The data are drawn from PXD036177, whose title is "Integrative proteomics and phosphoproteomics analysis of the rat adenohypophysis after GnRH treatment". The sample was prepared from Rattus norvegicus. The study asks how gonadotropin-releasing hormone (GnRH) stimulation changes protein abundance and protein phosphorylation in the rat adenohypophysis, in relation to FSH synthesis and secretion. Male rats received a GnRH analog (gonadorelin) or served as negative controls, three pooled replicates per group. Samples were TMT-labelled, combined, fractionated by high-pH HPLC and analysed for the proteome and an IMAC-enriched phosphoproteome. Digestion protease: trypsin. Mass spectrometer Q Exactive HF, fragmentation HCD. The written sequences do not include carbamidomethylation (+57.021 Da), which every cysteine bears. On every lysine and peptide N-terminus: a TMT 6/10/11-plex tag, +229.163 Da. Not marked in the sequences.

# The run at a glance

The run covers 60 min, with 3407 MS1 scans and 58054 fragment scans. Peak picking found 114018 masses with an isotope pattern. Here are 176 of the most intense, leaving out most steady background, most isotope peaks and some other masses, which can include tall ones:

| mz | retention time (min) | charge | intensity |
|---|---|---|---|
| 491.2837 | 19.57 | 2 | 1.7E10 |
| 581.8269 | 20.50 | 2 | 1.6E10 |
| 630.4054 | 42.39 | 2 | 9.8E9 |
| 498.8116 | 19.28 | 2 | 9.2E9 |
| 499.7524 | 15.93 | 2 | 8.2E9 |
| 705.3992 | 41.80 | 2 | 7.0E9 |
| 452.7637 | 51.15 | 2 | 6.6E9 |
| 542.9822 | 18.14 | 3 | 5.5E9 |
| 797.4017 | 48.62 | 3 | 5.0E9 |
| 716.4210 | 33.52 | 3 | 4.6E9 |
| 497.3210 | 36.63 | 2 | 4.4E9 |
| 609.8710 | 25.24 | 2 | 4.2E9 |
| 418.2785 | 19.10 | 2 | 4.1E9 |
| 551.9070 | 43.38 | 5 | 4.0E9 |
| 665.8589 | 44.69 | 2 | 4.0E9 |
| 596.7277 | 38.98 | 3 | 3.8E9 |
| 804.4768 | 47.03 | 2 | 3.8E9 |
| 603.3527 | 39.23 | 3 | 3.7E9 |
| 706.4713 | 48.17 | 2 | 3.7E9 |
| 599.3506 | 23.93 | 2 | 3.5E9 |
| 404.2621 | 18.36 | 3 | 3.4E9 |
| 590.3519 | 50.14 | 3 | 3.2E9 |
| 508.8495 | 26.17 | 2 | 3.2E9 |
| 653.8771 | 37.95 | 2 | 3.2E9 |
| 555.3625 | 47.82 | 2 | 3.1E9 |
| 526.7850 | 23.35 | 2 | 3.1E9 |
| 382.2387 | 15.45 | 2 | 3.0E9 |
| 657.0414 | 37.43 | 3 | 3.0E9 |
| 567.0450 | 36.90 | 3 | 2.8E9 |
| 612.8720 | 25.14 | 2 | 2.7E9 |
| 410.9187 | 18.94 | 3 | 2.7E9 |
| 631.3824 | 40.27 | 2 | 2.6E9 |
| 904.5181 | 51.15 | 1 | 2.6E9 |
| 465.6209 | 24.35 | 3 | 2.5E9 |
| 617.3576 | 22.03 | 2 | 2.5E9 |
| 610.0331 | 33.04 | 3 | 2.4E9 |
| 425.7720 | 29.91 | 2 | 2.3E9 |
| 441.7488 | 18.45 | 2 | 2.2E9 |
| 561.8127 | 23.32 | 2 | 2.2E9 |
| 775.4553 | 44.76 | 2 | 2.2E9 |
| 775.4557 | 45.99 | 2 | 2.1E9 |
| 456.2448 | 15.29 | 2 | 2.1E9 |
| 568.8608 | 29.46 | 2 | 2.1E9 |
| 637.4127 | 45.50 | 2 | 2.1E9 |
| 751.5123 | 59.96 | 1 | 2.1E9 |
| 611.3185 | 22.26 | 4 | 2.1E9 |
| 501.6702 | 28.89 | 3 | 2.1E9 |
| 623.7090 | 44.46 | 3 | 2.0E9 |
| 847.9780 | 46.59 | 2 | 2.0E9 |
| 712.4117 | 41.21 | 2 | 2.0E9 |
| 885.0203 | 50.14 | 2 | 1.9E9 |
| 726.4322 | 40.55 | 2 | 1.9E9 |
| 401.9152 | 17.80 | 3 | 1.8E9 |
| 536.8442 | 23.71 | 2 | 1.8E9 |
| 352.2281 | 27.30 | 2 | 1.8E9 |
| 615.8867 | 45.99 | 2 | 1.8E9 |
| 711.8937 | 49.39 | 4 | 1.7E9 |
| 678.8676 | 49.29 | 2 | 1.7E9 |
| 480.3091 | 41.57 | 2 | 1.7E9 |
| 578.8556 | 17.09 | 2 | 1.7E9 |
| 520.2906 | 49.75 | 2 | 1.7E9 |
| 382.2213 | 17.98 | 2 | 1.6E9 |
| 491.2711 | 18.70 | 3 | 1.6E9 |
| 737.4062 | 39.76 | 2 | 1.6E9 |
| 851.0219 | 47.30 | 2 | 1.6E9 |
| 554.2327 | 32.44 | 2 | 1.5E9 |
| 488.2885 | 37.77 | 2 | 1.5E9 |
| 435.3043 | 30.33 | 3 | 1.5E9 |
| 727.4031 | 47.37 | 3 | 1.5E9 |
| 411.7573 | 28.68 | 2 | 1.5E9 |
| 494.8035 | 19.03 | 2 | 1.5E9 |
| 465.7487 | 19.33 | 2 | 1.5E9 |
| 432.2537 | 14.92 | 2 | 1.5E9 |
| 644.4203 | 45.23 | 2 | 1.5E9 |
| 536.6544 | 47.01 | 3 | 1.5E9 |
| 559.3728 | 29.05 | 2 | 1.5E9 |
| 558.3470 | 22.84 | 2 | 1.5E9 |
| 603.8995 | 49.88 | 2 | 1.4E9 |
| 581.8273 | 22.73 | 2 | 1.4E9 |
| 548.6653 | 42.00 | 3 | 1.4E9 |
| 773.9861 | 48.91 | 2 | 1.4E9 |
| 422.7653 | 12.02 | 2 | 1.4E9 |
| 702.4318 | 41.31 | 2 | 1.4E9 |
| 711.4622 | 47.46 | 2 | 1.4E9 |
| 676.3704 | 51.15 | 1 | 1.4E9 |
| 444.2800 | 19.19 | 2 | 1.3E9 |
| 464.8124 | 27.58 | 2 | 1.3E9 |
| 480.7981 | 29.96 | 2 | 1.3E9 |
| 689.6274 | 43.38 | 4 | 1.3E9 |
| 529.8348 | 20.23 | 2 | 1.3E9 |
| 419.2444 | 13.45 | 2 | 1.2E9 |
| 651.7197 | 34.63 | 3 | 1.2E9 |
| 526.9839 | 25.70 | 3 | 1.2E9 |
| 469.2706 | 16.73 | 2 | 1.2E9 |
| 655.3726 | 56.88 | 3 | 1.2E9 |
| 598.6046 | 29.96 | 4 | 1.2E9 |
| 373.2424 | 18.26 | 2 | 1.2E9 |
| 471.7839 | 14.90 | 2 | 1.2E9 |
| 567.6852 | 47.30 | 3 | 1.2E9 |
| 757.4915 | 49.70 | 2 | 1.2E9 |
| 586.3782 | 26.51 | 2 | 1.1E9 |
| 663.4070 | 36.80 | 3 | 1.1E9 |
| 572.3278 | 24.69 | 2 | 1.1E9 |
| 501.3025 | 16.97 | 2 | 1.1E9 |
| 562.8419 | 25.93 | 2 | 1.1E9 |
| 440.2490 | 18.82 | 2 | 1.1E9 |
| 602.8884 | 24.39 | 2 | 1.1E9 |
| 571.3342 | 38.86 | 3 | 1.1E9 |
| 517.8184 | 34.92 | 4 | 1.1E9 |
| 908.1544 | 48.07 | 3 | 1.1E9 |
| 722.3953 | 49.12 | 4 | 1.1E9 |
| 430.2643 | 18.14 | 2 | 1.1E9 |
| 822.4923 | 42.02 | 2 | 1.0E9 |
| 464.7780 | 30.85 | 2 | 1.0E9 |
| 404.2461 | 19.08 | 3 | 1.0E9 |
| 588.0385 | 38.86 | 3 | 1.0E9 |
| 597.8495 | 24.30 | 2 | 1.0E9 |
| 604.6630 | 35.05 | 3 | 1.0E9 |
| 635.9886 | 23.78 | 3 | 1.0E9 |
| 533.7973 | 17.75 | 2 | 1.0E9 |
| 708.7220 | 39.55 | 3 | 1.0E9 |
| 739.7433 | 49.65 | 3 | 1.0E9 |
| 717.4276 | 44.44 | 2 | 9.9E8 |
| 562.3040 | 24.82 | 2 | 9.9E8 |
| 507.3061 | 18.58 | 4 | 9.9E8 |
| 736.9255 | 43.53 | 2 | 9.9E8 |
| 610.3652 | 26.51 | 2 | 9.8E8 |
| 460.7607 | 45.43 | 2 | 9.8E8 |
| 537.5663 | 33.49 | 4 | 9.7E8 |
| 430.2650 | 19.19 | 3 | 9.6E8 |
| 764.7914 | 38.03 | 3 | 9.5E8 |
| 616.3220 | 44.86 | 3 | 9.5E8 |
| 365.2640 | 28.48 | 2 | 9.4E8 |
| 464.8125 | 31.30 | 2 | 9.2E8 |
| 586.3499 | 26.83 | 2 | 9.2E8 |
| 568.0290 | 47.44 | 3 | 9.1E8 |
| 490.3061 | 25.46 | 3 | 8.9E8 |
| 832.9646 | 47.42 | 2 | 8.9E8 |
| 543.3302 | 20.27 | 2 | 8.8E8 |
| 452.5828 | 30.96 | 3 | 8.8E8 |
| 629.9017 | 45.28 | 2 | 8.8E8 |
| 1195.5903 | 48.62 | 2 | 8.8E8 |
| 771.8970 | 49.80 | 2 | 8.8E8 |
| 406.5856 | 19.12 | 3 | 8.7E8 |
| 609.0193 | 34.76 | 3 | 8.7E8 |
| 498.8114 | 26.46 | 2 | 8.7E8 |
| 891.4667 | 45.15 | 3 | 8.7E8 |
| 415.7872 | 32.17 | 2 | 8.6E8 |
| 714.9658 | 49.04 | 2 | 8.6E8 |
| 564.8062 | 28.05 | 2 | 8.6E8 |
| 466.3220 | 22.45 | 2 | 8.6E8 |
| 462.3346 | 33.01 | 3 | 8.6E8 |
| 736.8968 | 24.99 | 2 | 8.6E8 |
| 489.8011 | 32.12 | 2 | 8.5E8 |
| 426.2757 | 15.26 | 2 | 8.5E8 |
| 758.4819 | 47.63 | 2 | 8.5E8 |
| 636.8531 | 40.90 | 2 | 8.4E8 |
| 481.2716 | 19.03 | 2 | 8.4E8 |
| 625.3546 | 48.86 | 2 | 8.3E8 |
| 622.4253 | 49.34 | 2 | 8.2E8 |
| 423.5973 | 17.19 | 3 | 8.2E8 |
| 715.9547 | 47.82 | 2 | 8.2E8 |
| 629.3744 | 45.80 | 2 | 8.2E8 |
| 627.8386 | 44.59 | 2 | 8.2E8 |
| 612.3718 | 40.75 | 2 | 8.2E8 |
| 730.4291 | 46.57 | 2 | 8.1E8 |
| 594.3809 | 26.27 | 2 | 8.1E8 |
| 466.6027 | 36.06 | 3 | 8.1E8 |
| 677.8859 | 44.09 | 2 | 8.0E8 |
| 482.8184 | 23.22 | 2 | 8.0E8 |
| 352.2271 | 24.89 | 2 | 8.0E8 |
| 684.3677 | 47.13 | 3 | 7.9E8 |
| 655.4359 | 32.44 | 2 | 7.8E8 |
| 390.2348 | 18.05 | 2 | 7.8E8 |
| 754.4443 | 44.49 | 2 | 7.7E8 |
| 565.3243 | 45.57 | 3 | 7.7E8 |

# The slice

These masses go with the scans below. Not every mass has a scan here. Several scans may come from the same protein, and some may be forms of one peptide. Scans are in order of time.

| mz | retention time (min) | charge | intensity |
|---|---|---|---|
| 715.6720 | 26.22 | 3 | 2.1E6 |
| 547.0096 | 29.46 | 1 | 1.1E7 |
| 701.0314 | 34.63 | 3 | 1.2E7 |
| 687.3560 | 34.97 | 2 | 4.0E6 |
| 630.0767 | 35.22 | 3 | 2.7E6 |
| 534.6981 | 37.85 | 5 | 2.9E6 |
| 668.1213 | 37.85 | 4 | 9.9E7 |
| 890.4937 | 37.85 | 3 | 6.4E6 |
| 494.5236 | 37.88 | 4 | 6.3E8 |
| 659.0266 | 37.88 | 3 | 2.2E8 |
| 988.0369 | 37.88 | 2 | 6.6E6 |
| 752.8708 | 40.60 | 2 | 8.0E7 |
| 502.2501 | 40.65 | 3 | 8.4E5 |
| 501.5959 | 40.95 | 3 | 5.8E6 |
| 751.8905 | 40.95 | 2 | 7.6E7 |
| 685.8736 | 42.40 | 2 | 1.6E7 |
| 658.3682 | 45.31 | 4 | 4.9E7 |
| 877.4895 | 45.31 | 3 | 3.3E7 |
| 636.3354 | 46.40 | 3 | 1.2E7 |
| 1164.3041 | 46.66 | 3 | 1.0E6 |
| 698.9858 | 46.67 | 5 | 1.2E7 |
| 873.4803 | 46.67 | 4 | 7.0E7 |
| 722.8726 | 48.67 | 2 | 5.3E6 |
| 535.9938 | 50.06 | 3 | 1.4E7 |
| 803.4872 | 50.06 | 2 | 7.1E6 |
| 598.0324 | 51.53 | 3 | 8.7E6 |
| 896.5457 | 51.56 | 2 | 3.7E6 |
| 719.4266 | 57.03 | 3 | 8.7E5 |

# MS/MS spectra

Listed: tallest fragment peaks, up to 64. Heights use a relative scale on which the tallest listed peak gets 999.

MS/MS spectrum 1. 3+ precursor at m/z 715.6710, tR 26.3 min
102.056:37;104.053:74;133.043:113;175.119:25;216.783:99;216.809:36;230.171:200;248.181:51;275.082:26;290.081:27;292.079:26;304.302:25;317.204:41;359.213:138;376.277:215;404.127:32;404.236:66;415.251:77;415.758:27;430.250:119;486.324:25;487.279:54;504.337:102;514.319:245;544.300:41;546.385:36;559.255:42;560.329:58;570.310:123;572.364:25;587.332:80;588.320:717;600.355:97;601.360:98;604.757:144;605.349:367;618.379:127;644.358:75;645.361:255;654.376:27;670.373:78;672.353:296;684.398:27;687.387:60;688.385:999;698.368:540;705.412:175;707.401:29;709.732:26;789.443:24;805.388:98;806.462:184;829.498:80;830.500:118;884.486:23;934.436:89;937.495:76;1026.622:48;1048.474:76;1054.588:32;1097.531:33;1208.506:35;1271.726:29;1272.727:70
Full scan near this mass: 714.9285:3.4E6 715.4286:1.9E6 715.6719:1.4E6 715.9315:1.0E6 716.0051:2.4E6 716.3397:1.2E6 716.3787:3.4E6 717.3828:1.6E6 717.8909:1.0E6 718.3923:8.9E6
Plausible peptides:
  GGAVMCENCMTSNQK, 99%
From: GATA zinc finger domain containing 2A (Gatad2a, G3V8R7)
Marked peaks:
mz,ion
102.056,immonium E
104.053,immonium M
133.043,immonium C(cam)
230.171,cleaved tag
275.082,internal NC
290.081,internal CE
292.079,internal MC
376.277,y1
404.127,internal CEN
415.251,b3
486.324,y2-H2O
504.337,y2
514.319,b4
618.379,y3
645.361,b5
688.385,y4-NH3
705.412,y4
805.388,b6
806.462,y5
934.436,b7
937.495,y6
1048.474,b8
1097.531,y7
1208.506,b9

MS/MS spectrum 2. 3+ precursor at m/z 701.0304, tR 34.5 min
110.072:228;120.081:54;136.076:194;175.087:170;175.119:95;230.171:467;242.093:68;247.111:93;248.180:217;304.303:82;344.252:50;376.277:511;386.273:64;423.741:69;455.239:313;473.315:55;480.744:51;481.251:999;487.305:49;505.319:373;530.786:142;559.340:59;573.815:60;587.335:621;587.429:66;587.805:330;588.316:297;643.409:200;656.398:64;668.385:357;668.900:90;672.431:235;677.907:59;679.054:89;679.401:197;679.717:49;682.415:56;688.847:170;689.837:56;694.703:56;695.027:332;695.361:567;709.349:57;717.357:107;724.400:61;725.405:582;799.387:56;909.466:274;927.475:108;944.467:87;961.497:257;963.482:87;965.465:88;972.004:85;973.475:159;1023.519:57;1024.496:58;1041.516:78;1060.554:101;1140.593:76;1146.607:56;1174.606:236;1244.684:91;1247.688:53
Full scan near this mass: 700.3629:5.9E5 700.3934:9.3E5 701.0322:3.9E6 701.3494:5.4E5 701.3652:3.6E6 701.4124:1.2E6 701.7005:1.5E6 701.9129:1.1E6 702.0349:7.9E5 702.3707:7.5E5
Plausible peptides: none found

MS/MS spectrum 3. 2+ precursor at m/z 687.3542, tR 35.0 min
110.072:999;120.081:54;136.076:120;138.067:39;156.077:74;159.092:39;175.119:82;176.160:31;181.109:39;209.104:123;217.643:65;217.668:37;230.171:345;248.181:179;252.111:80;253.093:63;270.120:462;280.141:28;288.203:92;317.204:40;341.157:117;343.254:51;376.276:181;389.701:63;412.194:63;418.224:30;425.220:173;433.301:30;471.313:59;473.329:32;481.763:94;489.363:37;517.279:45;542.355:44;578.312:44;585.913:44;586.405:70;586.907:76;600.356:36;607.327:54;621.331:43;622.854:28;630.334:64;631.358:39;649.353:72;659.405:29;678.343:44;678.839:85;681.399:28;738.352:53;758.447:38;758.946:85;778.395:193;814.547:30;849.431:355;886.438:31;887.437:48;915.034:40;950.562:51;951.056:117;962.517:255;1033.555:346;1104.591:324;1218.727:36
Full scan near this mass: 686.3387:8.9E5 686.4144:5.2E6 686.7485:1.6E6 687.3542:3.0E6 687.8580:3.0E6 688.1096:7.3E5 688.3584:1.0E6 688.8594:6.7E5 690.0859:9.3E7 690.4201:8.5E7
Plausible peptides:
  SNFAEALAAHN, 99%
From: Protein disulfide-isomerase (P4hb, P04785)
Marked peaks:
mz,ion
110.072,immonium H
120.081,immonium F
181.109,internal AH-CO
209.104,internal AH
230.171,cleaved tag
252.111,y2-H2O
253.093,y2-NH3
270.120,y2
280.141,internal AAH
317.204,b1
341.157,y3
389.701,y8-H2O^2
412.194,y4
578.312,b3
621.331,b10^2
649.353,b4
678.839,precursor-NH3^2
778.395,b5
849.431,b6
962.517,b7
1033.555,b8
1104.591,b9

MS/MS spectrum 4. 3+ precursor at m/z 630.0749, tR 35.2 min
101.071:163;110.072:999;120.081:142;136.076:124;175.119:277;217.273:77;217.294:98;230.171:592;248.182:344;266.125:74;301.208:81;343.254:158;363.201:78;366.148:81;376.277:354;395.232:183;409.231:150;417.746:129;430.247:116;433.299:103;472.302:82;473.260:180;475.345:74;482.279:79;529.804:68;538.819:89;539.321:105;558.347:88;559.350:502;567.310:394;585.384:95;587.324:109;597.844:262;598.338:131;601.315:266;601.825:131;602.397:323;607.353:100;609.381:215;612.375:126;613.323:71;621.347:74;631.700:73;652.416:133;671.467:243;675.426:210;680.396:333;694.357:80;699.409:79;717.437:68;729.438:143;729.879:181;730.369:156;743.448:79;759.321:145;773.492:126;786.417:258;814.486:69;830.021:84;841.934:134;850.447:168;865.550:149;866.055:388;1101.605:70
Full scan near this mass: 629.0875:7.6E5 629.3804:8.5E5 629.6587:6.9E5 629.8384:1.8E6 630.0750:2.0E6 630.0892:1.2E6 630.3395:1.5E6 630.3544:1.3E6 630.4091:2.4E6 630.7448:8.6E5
Plausible peptides:
  LIESSTKPVVK, 90%
From: BTB/POZ domain-containing adapter for CUL3-mediated RhoA degradation protein 2 (Tnfaip1, Q7TNY1)
Marked peaks:
mz,ion
230.171,cleaved tag
343.254,b1
376.277,y1
475.345,y2
585.384,b3
609.381,b7^2
652.416,y8^2
671.467,y4
773.492,y10^2

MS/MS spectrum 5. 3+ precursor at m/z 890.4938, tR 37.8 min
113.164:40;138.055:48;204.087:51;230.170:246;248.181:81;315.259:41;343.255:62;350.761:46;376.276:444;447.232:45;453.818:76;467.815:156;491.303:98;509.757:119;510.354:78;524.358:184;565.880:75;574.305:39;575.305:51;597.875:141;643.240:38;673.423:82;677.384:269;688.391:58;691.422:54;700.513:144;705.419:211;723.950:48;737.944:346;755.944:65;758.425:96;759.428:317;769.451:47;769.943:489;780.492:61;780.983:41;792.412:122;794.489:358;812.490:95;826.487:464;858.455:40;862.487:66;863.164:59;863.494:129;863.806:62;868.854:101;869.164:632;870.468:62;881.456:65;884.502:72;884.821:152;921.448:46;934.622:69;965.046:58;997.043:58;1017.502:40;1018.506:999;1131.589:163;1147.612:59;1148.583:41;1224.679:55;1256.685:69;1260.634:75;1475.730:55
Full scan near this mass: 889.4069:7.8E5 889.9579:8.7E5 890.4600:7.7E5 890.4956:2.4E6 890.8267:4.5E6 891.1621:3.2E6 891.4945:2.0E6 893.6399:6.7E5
Plausible peptides:
  IKPHLM[Oxidation]SQELPEDWDK, 99%
From: Protein disulfide-isomerase (P4hb, P04785)
Marked peaks:
mz,ion
230.170,cleaved tag
315.259,a1
343.255,b1
350.761,b2^2
376.276,y1
467.815,b4^2
491.303,y2
509.757,y6^2
524.358,b5^2
597.875,b6^2
643.240,internal PEDWD
677.384,y3
700.513,b2
705.419,b8^2
769.943,b9^2
792.412,y4
826.487,b10^2
869.164,precursor-CH4SO^3
884.821,precursor-NH3^3
921.448,y5
934.622,b4
997.043,b13^2
1018.506,y6
1131.589,y7
1260.634,y8
1475.730,y10

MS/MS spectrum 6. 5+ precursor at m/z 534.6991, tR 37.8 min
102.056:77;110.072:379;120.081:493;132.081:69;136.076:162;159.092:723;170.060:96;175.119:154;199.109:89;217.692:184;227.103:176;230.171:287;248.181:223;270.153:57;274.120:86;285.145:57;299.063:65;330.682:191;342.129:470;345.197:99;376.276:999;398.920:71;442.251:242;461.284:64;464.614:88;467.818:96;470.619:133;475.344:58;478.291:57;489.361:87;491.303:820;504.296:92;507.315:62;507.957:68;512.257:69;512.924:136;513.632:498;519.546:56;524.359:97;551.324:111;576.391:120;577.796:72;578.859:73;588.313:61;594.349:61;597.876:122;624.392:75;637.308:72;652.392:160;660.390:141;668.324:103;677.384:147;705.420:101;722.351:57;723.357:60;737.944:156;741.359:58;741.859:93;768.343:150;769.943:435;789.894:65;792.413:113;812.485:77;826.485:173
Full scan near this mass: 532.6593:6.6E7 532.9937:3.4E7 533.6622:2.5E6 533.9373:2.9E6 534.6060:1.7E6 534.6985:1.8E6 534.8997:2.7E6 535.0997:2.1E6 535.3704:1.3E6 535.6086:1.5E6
Same neutral mass as scan 5, at another charge and at about the same time. Shared peaks include scan 5's b6^2, b8^2, b9^2, b10^2, y1, y2, y3 and y4.
Plausible peptides:
  IKPHLM[Oxidation]SQELPEDWDK, 99%
From: Protein disulfide-isomerase (P4hb, P04785)
Marked peaks:
mz,ion
102.056,immonium E
110.072,immonium H
159.092,immonium W
199.109,internal PE-CO
227.103,internal PE
230.171,cleaved tag
330.682,y3-NH3^2
342.129,internal PED
376.276,y1
398.920,b6^3
467.818,b4^2
470.619,b8^3
491.303,y2
513.632,b9^3
524.359,b5^2
551.324,b10^3
597.876,b6^2
677.384,y3
705.420,b8^2
769.943,b9^2
792.413,y4
826.485,b10^2

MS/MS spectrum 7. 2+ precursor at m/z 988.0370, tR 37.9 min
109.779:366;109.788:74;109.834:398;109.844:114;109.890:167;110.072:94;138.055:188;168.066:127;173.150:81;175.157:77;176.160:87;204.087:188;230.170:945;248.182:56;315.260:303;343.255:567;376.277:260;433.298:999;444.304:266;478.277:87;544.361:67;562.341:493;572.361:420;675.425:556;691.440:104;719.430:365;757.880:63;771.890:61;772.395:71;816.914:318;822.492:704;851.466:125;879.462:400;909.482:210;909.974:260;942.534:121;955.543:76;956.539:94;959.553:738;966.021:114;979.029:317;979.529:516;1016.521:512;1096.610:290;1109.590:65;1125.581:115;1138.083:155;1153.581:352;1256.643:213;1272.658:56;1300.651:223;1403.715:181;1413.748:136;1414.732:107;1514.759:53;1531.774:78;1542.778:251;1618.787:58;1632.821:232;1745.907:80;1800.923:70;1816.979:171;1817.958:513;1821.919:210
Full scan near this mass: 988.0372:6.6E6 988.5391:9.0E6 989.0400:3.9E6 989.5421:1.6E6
Plausible peptides:
  ITQFCHHFLEGK, 99%
From: Protein disulfide-isomerase (P4hb, P04785)
Marked peaks:
mz,ion
110.072,immonium H
230.170,cleaved tag
315.260,a1
343.255,b1
376.277,y1
433.298,y2
444.304,b2
562.341,y3
572.361,b3
675.425,y4
691.440,a4
719.430,b4
757.880,y10-NH3^2
771.890,b10^2
772.395,b10^2 M+1
816.914,y11^2
822.492,y5
851.466,a5
879.462,b5
942.534,y6-NH3
959.553,y6
979.029,precursor-H2O^2
979.529,precursor-NH3^2
1016.521,b6
1096.610,y7
1125.581,a7
1153.581,b7
1256.643,y8
1272.658,a8
1300.651,b8
1403.715,y9
1531.774,y10
1542.778,b10
1632.821,y11

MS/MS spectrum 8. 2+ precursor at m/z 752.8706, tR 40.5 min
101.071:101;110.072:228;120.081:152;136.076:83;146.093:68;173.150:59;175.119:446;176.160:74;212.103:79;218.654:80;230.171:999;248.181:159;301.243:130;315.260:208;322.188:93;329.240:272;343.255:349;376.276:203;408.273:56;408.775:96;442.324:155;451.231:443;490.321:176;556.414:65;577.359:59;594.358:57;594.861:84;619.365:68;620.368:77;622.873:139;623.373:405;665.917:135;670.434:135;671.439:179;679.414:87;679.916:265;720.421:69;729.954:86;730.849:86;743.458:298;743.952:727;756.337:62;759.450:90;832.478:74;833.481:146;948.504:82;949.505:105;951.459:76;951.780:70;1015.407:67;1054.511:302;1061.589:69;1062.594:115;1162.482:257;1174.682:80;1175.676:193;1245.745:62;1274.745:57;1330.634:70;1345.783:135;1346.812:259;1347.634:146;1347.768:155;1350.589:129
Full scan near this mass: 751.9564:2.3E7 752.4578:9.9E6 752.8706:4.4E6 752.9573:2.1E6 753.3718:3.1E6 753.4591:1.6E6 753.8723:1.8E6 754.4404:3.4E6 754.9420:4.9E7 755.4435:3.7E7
Plausible peptides:
  IFSTCTDFER, 99%
From: Auxilin (Dnajc6, A0A8I6AMT9)
Marked peaks:
mz,ion
120.081,immonium F
175.119,y1
230.171,cleaved tag
315.260,a1
343.255,b1
451.231,y3
490.321,b2
577.359,b3
1015.407,y8
1054.511,b7
1162.482,y9
1330.634,b9

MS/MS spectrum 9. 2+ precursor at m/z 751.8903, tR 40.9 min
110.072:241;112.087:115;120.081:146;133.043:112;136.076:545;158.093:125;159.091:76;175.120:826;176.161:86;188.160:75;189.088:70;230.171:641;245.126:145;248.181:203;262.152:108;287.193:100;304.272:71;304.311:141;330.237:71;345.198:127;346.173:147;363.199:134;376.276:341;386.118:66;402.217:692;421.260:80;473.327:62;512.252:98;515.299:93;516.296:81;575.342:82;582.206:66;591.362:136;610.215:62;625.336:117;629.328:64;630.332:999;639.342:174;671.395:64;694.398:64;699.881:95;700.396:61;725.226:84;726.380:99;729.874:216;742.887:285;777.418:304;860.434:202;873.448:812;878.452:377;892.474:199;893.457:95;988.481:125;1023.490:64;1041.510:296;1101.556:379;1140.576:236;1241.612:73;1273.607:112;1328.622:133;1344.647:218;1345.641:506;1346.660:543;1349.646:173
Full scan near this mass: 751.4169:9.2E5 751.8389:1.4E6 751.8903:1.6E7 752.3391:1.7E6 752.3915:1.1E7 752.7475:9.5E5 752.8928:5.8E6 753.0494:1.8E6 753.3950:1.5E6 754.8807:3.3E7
Plausible peptides:
  GDLDFTYVTSR, 99%
From: Auxilin (Dnajc6, A0A8I6AMT9)
Marked peaks:
mz,ion
112.087,immonium R-NH3
120.081,immonium F
136.076,immonium Y
158.093,y1-NH3
175.120,y1
189.088,internal TS
230.171,cleaved tag
245.126,y2-NH3
262.152,y2
287.193,b1
346.173,y3-NH3
363.199,y3
402.217,b2
515.299,b3
625.336,y5
630.332,b4
726.380,y6
742.887,precursor-H2O^2
860.434,b6-H2O
873.448,y7
878.452,b6
988.481,y8
1023.490,b7-H2O
1041.510,b7
1101.556,y9
1140.576,b8
1241.612,b9

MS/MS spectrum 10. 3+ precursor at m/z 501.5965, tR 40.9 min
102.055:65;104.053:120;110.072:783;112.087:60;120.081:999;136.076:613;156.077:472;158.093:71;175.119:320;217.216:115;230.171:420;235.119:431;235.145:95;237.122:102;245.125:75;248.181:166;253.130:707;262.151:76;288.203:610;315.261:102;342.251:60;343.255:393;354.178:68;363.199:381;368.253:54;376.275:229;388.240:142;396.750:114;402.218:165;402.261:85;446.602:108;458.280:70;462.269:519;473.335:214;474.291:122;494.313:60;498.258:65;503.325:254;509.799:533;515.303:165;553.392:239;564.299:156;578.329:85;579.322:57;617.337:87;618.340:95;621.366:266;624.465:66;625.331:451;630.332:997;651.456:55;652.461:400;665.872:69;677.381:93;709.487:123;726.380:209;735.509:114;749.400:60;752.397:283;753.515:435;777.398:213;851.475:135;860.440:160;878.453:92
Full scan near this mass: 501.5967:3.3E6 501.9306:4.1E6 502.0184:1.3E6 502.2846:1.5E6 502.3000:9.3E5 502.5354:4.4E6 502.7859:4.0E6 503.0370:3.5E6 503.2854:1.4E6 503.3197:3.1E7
Same neutral mass as scan 9, in a different charge state and at about the same time. The peaks in common include scan 9's b3, b4, b6, y1, y2, y3, y5 and y6.
Plausible peptides:
  GDLDFTYVTSR, 99%
From: Auxilin (Dnajc6, A0A8I6AMT9)
Marked peaks:
mz,ion
112.087,immonium R-NH3
120.081,immonium F
136.076,immonium Y
158.093,y1-NH3
175.119,y1
230.171,cleaved tag
245.125,y2-NH3
262.151,y2
363.199,y3
402.218,b2
462.269,y4
515.303,b3
625.331,y5
630.332,b4
726.380,y6
749.400,a5
777.398,b5
860.440,b6-H2O
878.453,b6

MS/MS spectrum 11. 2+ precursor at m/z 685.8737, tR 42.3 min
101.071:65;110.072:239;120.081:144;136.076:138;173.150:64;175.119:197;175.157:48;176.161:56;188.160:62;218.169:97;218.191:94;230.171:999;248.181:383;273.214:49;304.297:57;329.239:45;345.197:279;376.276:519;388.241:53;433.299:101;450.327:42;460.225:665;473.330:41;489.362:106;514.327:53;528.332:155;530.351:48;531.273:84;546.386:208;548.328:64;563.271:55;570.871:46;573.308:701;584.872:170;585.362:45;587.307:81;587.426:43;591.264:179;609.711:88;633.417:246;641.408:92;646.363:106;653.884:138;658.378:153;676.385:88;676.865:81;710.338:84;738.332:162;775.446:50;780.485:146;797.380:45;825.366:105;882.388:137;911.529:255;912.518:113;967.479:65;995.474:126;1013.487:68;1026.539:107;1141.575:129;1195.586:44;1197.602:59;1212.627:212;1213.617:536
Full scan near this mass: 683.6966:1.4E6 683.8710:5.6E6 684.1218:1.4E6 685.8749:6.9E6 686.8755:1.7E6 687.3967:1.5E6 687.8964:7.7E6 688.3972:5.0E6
Plausible peptides:
  DN[Deamidated]MFSGLK, 99%
From: Glucose-6-phosphate isomerase (Gpi, Q6P6V0)
Marked peaks:
mz,ion
120.081,immonium F
230.171,cleaved tag
345.197,b1
376.276,y1
460.225,b2
489.362,y2
546.386,y3
563.271,a3
591.264,b3
633.417,y4
676.865,precursor-H2O^2
710.338,a4
738.332,b4
780.485,y5
825.366,b5
882.388,b6
911.529,y6
967.479,a7
995.474,b7
1026.539,y7

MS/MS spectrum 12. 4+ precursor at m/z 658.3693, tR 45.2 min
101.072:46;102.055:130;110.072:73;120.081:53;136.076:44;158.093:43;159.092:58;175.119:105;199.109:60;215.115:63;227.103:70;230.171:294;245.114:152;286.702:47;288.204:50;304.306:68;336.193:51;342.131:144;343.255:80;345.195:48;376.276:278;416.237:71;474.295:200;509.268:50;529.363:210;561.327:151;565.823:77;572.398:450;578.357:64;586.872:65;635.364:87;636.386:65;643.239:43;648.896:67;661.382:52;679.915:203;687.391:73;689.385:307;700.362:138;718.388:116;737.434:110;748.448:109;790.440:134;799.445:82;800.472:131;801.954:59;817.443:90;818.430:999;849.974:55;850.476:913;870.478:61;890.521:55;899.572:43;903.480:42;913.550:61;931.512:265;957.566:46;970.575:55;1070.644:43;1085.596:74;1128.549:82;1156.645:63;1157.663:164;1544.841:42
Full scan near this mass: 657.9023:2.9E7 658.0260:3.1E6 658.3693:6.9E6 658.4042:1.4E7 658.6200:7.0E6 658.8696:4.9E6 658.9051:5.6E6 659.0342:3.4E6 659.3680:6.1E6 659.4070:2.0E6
Plausible peptides:
  LMSQELPEDWDKQPVK, 99%
From: Protein disulfide-isomerase (P4hb, P04785)
Marked peaks:
mz,ion
101.072,immonium Q
102.055,immonium E
159.092,immonium W
199.109,internal PE-CO
227.103,internal PE
230.171,cleaved tag
286.702,y3^2
342.131,internal PED
343.255,b1
376.276,y1
474.295,b2
529.363,y5^2
561.327,b3
572.398,y3
578.357,y6-NH3^2
586.872,y6^2
643.239,internal PEDWD
679.915,y7^2
689.385,b4
737.434,y8^2
790.440,a5
801.954,y9^2
818.430,b5
850.476,y10^2
931.512,b6

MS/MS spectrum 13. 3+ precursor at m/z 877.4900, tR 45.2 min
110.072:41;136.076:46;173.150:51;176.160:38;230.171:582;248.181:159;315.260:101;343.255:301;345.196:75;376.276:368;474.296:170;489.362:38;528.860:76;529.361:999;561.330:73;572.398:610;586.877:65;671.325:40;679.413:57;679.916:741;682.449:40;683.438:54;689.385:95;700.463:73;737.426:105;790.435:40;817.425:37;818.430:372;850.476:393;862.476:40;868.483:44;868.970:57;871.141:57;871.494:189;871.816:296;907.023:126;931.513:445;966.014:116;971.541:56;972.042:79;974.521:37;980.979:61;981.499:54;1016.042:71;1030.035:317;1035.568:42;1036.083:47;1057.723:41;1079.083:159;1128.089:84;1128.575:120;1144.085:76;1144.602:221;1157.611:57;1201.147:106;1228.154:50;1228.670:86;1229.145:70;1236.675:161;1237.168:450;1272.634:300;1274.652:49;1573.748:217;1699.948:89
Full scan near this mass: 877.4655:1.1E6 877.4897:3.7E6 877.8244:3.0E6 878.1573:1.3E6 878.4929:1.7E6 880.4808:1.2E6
Same neutral mass as scan 12, at another charge and at about the same time. Shared peaks include that scan's b6, y1, y3, y5^2, y6^2, y7^2, y8^2 and y10^2.
Plausible peptides:
  LMSQELPEDWDKQPVK, 99%
From: Protein disulfide-isomerase (P4hb, P04785)
Marked peaks:
mz,ion
230.171,cleaved tag
315.260,a1
343.255,b1
376.276,y1
474.296,b2
529.361,y5^2
561.330,b3
572.398,y3
586.877,y6^2
679.916,y7^2
682.449,y4-H2O
683.438,y4-NH3
689.385,b4
700.463,y4
737.426,y8^2
790.435,a5
818.430,b5
850.476,y10^2
871.494,precursor-H2O^3
871.816,precursor-NH3^3
907.023,y11^2
931.513,b6
966.014,b12^2
971.541,y12^2
972.042,y12^2 M+1
1030.035,b13^2
1035.568,y13^2
1057.723,y5
1079.083,y14^2
1128.089,b15^2
1144.602,y15^2
1157.611,b8
1272.634,b9
1573.748,b11
1699.948,y10

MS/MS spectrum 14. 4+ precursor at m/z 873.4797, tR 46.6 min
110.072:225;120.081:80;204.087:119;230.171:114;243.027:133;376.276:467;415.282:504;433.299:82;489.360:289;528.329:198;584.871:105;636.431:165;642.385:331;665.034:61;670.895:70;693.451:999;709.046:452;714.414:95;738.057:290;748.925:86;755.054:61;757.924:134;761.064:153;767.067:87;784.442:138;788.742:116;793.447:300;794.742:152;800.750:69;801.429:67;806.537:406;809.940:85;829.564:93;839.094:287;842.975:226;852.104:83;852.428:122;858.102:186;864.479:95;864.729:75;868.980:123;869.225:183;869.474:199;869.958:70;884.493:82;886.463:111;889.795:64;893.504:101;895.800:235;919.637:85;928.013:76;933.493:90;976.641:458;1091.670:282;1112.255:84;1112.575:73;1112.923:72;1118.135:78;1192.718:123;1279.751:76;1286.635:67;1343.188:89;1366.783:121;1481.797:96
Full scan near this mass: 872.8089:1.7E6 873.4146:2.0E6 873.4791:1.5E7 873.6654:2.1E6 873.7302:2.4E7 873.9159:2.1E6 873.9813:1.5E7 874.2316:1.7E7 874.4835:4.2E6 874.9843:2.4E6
Plausible peptides:
  KIEPELDGSSAVTSHDSSTN[Deamidated]GLIGFIK, 99%
From: Glucose-6-phosphate isomerase (Gpi, Q6P6V0)
Marked peaks:
mz,ion
110.072,immonium H
120.081,immonium F
230.171,cleaved tag
376.276,y1
415.282,b3^2
489.360,y2
528.329,b5^2
584.871,b6^2
636.431,y3
642.385,b7^2
670.895,b8^2
693.451,y4
709.046,b16^3
714.414,b9^2
738.057,b17^3
748.925,b10-H2O^2
757.924,b10^2
767.067,b18^3
784.442,b11-H2O^2
793.447,b11^2
800.750,b19^3
801.429,y13-NH3^2
806.537,y5
809.940,y13^2
829.564,b3
839.094,b20^3
842.975,b12^2
858.102,b21^3
868.980,precursor-H2O^4
869.225,precursor-NH3^4
869.474,precursor-NH3^4 M+1
884.493,b13-H2O^2
893.504,b13^2
895.800,b22^3
928.013,b14-H2O^2
933.493,b23^3
976.641,y7
1091.670,y8
1192.718,y9
1279.751,y10
1286.635,b21^2
1343.188,b22^2
1366.783,y11
1481.797,y12

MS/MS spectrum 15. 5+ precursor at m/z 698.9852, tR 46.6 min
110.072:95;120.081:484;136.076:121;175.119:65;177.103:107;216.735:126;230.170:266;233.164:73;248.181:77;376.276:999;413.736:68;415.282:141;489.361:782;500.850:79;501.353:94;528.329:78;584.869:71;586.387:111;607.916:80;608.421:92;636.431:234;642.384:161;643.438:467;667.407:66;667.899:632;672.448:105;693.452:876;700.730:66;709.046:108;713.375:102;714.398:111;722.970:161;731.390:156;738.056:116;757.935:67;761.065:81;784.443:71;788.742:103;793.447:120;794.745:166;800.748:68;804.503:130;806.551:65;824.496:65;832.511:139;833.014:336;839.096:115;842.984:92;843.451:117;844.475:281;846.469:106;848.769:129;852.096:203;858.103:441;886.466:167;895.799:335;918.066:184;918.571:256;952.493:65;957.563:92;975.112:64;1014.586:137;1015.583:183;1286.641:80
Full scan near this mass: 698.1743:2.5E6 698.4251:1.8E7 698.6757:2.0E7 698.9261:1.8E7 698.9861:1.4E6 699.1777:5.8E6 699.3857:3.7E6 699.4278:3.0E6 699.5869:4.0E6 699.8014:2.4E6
Same neutral mass as scan 14, in a different charge state and at about the same time. Recurring here: that scan's b20^3, b21^2, b21^3, b22^3, y1, y2, y3 and y4.
Plausible peptides:
  KIEPELDGSSAVTSHDSSTN[Deamidated]GLIGFIK, 75%
  none of these, 25%
From: Glucose-6-phosphate isomerase (Gpi, Q6P6V0), if the peptide is right
Marked peaks:
mz,ion
110.072,immonium H
120.081,immonium F
230.170,cleaved tag
376.276,y1
415.282,b3^2
489.361,y2
528.329,b5^2
584.869,b6^2
636.431,y3
642.384,b7^2
693.452,y4
709.046,b16^3
738.056,b17^3
757.935,b10^2
784.443,b11-H2O^2
793.447,b11^2
800.748,b19^3
839.096,b20^3
842.984,b12^2
858.103,b21^3
895.799,b22^3
952.493,b24^3
1286.641,b21^2

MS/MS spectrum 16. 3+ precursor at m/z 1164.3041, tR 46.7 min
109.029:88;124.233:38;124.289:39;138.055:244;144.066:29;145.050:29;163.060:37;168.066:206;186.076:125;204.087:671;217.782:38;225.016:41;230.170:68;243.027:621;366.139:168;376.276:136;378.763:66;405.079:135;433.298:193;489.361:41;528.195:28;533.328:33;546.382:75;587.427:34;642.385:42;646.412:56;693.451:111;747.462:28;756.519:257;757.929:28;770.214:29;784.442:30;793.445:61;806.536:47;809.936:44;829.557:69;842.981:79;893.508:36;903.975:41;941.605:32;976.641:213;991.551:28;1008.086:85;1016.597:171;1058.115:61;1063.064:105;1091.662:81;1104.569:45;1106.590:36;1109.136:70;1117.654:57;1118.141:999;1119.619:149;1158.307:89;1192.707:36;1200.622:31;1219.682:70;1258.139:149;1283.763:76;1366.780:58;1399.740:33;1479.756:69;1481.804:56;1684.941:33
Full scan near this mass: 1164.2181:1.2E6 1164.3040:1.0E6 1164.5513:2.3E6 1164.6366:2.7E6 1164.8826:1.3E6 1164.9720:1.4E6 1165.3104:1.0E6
The same neutral mass as scan 14, at another charge and at about the same time. The peaks in common include that scan's y4, y5, y7, y8, y9, y11, y12 and y13^2.
Plausible peptides:
  KIEPELDGSSAVTSHDSSTN[Deamidated]GLIGFIK, 98%
From: Glucose-6-phosphate isomerase (Gpi, Q6P6V0)
Marked peaks:
mz,ion
230.170,cleaved tag
376.276,y1
489.361,y2
587.427,b1
642.385,b7^2
693.451,y4
757.929,b10^2
784.442,b11-H2O^2
793.445,b11^2
806.536,y5
809.936,y13^2
829.557,b3
842.981,b12^2
893.508,b13^2
903.975,y15^2
976.641,y7
1063.064,b16^2
1091.662,y8
1104.569,y20^2
1106.590,b17^2
1158.307,precursor-H2O^3
1192.707,y9
1200.622,b19^2
1258.139,b20^2
1283.763,b7
1366.780,y11
1399.740,b23^2
1481.804,y12
1684.941,b12

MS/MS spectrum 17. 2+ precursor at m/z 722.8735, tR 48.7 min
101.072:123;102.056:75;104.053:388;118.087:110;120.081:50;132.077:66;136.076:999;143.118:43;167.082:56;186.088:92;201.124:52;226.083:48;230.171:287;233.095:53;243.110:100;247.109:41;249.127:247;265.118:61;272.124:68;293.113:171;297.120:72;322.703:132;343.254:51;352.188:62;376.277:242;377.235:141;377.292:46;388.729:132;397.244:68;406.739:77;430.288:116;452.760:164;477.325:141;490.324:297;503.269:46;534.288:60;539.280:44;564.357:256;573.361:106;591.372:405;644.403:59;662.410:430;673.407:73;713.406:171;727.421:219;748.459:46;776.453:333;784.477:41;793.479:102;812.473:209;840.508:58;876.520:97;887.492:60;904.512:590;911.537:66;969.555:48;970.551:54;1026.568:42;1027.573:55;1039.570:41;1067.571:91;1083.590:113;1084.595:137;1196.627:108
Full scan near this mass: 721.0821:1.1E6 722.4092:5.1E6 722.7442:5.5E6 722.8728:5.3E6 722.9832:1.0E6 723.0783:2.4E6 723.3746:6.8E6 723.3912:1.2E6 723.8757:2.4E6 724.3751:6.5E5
Plausible peptides:
  FITANQYEMV, 99%
From: Tetraspanin (Tspan7, A0A9K3Y7X8)
Marked peaks:
mz,ion
101.072,immonium Q
102.056,immonium E
104.053,immonium M
118.087,y1
120.081,immonium F
136.076,immonium Y
186.088,internal AN
230.171,cleaved tag
243.110,internal NQ
249.127,y2
265.118,internal YE-CO
293.113,internal YE
377.235,b1
490.324,b2
573.361,b3-H2O
591.372,b3
644.403,b4-H2O
662.410,b4
748.459,a5
776.453,b5
876.520,a6
887.492,b6-NH3
904.512,b6
1067.571,b7
1196.627,b8
Another precursor seems to contribute: SLPEGVVDGIEIYSTK (3+, m/z 722.41): y1 376.277, b2 430.288, y2 477.325, y3 564.357, b5 713.406, y4 727.421, b6 812.473, y5 840.508, b7 911.537, y6 969.555, b8 1026.568, b9 1083.590

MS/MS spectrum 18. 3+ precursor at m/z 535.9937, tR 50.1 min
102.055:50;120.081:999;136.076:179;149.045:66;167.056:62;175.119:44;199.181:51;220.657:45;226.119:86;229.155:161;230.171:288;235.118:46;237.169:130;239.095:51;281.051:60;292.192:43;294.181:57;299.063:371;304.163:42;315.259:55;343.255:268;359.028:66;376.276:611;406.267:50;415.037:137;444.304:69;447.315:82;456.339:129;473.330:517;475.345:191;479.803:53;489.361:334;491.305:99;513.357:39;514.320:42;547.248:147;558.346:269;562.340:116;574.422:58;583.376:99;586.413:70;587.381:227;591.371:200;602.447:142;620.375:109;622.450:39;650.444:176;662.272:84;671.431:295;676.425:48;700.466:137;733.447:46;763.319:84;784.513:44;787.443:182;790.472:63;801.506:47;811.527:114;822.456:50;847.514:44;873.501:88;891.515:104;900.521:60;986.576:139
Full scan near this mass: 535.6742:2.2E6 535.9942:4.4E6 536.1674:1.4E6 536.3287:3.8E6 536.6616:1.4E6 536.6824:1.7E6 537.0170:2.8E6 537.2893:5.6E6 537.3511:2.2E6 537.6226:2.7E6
Plausible peptides:
  LSQILSDFPK, 99%
From: GTP-binding protein 4 (Gtpbp4, Q99P77)
Marked peaks:
mz,ion
120.081,immonium F
230.171,cleaved tag
237.169,y2^2
315.259,a1
343.255,b1
376.276,y1
473.330,y2
558.346,b3
671.431,b4
784.513,b5
822.456,y5
986.576,b7

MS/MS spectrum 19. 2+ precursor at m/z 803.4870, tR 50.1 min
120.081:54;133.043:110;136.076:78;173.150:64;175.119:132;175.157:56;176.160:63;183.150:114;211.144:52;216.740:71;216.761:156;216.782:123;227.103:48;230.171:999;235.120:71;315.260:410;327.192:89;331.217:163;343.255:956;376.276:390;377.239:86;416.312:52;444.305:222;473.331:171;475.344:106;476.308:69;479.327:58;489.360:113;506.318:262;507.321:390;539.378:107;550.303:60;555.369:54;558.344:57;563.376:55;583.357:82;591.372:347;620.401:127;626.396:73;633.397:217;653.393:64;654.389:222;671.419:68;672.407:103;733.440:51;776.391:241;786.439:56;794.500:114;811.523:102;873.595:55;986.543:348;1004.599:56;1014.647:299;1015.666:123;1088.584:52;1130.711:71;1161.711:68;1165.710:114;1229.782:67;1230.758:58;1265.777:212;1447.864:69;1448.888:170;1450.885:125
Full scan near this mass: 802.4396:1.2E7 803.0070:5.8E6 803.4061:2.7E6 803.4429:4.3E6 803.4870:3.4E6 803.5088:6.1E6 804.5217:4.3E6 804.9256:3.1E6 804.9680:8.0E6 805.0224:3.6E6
The same neutral mass as scan 18, at another charge and at about the same time. Recurring here: scan 18's b1, b3, b4, y1 and y2.
Plausible peptides:
  LSQILSDFPK, 99%
From: GTP-binding protein 4 (Gtpbp4, Q99P77)
Marked peaks:
mz,ion
120.081,immonium F
230.171,cleaved tag
315.260,a1
343.255,b1
376.276,y1
473.331,y2
558.344,b3
620.401,y3
671.419,b4

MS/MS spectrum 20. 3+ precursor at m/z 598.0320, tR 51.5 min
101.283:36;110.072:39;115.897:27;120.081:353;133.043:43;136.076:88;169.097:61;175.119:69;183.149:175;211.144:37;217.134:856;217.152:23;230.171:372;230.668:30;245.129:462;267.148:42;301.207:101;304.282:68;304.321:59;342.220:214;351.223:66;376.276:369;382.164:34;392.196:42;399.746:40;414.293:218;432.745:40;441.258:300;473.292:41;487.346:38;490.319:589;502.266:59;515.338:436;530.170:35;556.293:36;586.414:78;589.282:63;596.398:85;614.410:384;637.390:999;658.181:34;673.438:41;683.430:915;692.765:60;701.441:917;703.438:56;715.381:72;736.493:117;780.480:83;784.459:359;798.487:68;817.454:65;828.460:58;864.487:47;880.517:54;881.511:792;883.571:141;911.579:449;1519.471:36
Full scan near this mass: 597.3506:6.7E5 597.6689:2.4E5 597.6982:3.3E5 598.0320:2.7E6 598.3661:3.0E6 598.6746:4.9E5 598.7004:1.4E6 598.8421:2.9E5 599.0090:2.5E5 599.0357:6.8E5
Plausible peptides:
  AITVSPIPFFNK, 99%
From: Auxilin (Dnajc6, A0A8I6AMT9)
Marked peaks:
mz,ion
120.081,immonium F
183.149,internal PI-CO
211.144,internal PI
217.134,internal PF-CO
230.171,cleaved tag
245.129,internal PF
301.207,b1
376.276,y1
392.196,internal PFF
414.293,b2
432.745,y5-NH3^2
441.258,y5^2
473.292,y2-NH3
487.346,a3
490.319,y2
515.338,b3
586.414,a4
596.398,b4-H2O
614.410,b4
637.390,y3
683.430,b5-H2O
701.441,b5
780.480,b6-H2O
784.459,y4
798.487,b6
864.487,y5-NH3
881.511,y5
911.579,b7

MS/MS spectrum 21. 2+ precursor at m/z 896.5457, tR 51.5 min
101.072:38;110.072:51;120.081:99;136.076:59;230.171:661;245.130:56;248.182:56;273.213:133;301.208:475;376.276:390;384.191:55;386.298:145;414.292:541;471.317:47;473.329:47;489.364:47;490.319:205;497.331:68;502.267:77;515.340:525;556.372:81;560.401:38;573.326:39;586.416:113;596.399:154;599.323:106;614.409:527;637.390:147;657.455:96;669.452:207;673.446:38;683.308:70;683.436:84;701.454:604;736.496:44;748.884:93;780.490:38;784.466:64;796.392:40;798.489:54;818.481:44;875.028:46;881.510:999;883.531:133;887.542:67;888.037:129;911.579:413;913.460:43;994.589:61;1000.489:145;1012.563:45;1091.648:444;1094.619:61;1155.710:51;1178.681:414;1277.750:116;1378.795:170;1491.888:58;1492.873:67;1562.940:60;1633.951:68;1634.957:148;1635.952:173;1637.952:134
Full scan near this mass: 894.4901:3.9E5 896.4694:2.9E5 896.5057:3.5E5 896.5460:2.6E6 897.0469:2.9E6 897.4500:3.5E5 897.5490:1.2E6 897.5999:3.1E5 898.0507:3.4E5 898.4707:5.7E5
The same neutral mass as scan 20, at another charge and at about the same time. Shared peaks include that scan's b3, b4, b6, b7, y1, y2, y3 and y5.
Plausible peptides:
  AITVSPIPFFNK, 99%
From: Auxilin (Dnajc6, A0A8I6AMT9)
Marked peaks:
mz,ion
120.081,immonium F
230.171,cleaved tag
245.130,internal PF
273.213,a1
301.208,b1
376.276,y1
386.298,a2
414.292,b2
490.319,y2
497.331,b3-H2O
515.340,b3
586.416,a4
596.399,b4-H2O
614.409,b4
637.390,y3
683.436,b5-H2O
780.490,b6-H2O
798.489,b6
881.510,y5
887.542,precursor-H2O^2
888.037,precursor-NH3^2
911.579,b7
994.589,y6
1091.648,y7
1155.710,b9
1178.681,y8
1277.750,y9
1378.795,y10
1491.888,y11

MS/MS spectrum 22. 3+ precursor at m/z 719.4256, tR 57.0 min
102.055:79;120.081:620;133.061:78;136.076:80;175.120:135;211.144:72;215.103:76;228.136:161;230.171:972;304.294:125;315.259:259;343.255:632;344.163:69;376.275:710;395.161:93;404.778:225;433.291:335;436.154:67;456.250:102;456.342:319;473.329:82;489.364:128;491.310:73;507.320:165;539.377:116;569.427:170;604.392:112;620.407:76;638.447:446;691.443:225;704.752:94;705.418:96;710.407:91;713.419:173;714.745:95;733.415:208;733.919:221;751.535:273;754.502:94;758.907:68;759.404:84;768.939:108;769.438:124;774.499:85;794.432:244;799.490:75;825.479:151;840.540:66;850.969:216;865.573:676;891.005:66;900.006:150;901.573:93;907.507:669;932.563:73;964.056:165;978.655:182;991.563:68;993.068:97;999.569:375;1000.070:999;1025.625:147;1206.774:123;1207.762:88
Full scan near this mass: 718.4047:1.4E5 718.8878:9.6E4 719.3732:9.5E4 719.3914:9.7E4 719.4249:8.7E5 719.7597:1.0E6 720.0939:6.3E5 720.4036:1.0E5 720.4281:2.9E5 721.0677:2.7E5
Plausible peptides:
  ILLANFLAQTEALMK with a sodium ion in place of a proton (+21.982 Da); the site is not settled, 90%
From: Glucose-6-phosphate isomerase (Gpi, Q6P6V0)
Marked peaks:
mz,ion
120.081,immonium F
230.171,cleaved tag
315.259,a1
343.255,b1
376.275,y1
456.342,b2
507.320,y2
569.427,b3
620.407,y3
691.443,y4
713.419,precursor-H2O^3
754.502,b5
758.907,y11^2
759.404,y11^2 M+1
794.432,y12^2
850.969,y13^2
901.573,b6
907.507,y14^2

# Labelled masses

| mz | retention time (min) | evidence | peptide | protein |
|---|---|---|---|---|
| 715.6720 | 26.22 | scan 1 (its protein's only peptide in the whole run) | GGAVMCENCMTSNQK | Gatad2a (rests on one peptide) |
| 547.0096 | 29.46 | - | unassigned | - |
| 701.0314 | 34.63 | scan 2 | unassigned | - |
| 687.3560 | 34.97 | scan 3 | SNFAEALAAHN | P4hb |
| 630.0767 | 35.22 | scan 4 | LIESSTKPVVK | Tnfaip1 |
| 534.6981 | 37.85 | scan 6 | IKPHLM[Oxidation]SQELPEDWDK | P4hb |
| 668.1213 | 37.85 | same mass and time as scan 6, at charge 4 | IKPHLM[Oxidation]SQELPEDWDK | P4hb |
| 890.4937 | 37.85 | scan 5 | IKPHLM[Oxidation]SQELPEDWDK | P4hb |
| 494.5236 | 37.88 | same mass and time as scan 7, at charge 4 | ITQFCHHFLEGK | P4hb |
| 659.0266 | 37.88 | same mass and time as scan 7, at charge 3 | ITQFCHHFLEGK | P4hb |
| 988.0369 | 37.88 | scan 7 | ITQFCHHFLEGK | P4hb |
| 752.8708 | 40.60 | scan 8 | IFSTCTDFER | Dnajc6 |
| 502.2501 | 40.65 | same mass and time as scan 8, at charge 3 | IFSTCTDFER | Dnajc6 |
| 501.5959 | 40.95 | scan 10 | GDLDFTYVTSR | Dnajc6 |
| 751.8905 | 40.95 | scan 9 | GDLDFTYVTSR | Dnajc6 |
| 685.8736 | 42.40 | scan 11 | DN[Deamidated]MFSGLK | Gpi |
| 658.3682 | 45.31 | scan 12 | LMSQELPEDWDKQPVK | P4hb |
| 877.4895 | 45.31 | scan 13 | LMSQELPEDWDKQPVK | P4hb |
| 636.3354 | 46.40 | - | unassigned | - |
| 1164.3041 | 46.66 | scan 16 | KIEPELDGSSAVTSHDSSTN[Deamidated]GLIGFIK | Gpi |
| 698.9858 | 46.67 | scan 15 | KIEPELDGSSAVTSHDSSTN[Deamidated]GLIGFIK (uncertain) | Gpi, if the peptide is right |
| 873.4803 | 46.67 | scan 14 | KIEPELDGSSAVTSHDSSTN[Deamidated]GLIGFIK | Gpi |
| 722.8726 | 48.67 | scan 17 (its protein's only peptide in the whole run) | FITANQYEMV | Tspan7 (rests on one peptide) |
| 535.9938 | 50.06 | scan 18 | LSQILSDFPK | Gtpbp4 |
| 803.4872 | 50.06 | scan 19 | LSQILSDFPK | Gtpbp4 |
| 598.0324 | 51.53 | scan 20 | AITVSPIPFFNK | Dnajc6 |
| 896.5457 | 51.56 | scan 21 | AITVSPIPFFNK | Dnajc6 |
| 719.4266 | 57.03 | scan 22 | ILLANFLAQTEALMK and a sodium ion in place of a proton (+21.982 Da), position not fixed by the fragments | Gpi |

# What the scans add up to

- Scans 3, 5, 6, 7, 12 and 13: 4 peptides of Protein disulfide-isomerase (P4hb, P04785). These scans cover residues 34-44 and 341-372 of its 509 residues.
- Scans 8, 9, 10, 20 and 21: 3 peptides of Auxilin (Dnajc6, A0A8I6AMT9). These scans cover residues 117-127, 290-301 and 319-328 of its 968 residues.
- Scans 11, 14, 16 and 22: 3 peptides of Glucose-6-phosphate isomerase (Gpi, Q6P6V0). These scans cover residues 82-89, 424-438 and 524-550 of its 558 residues. Scan 15 may belong here too.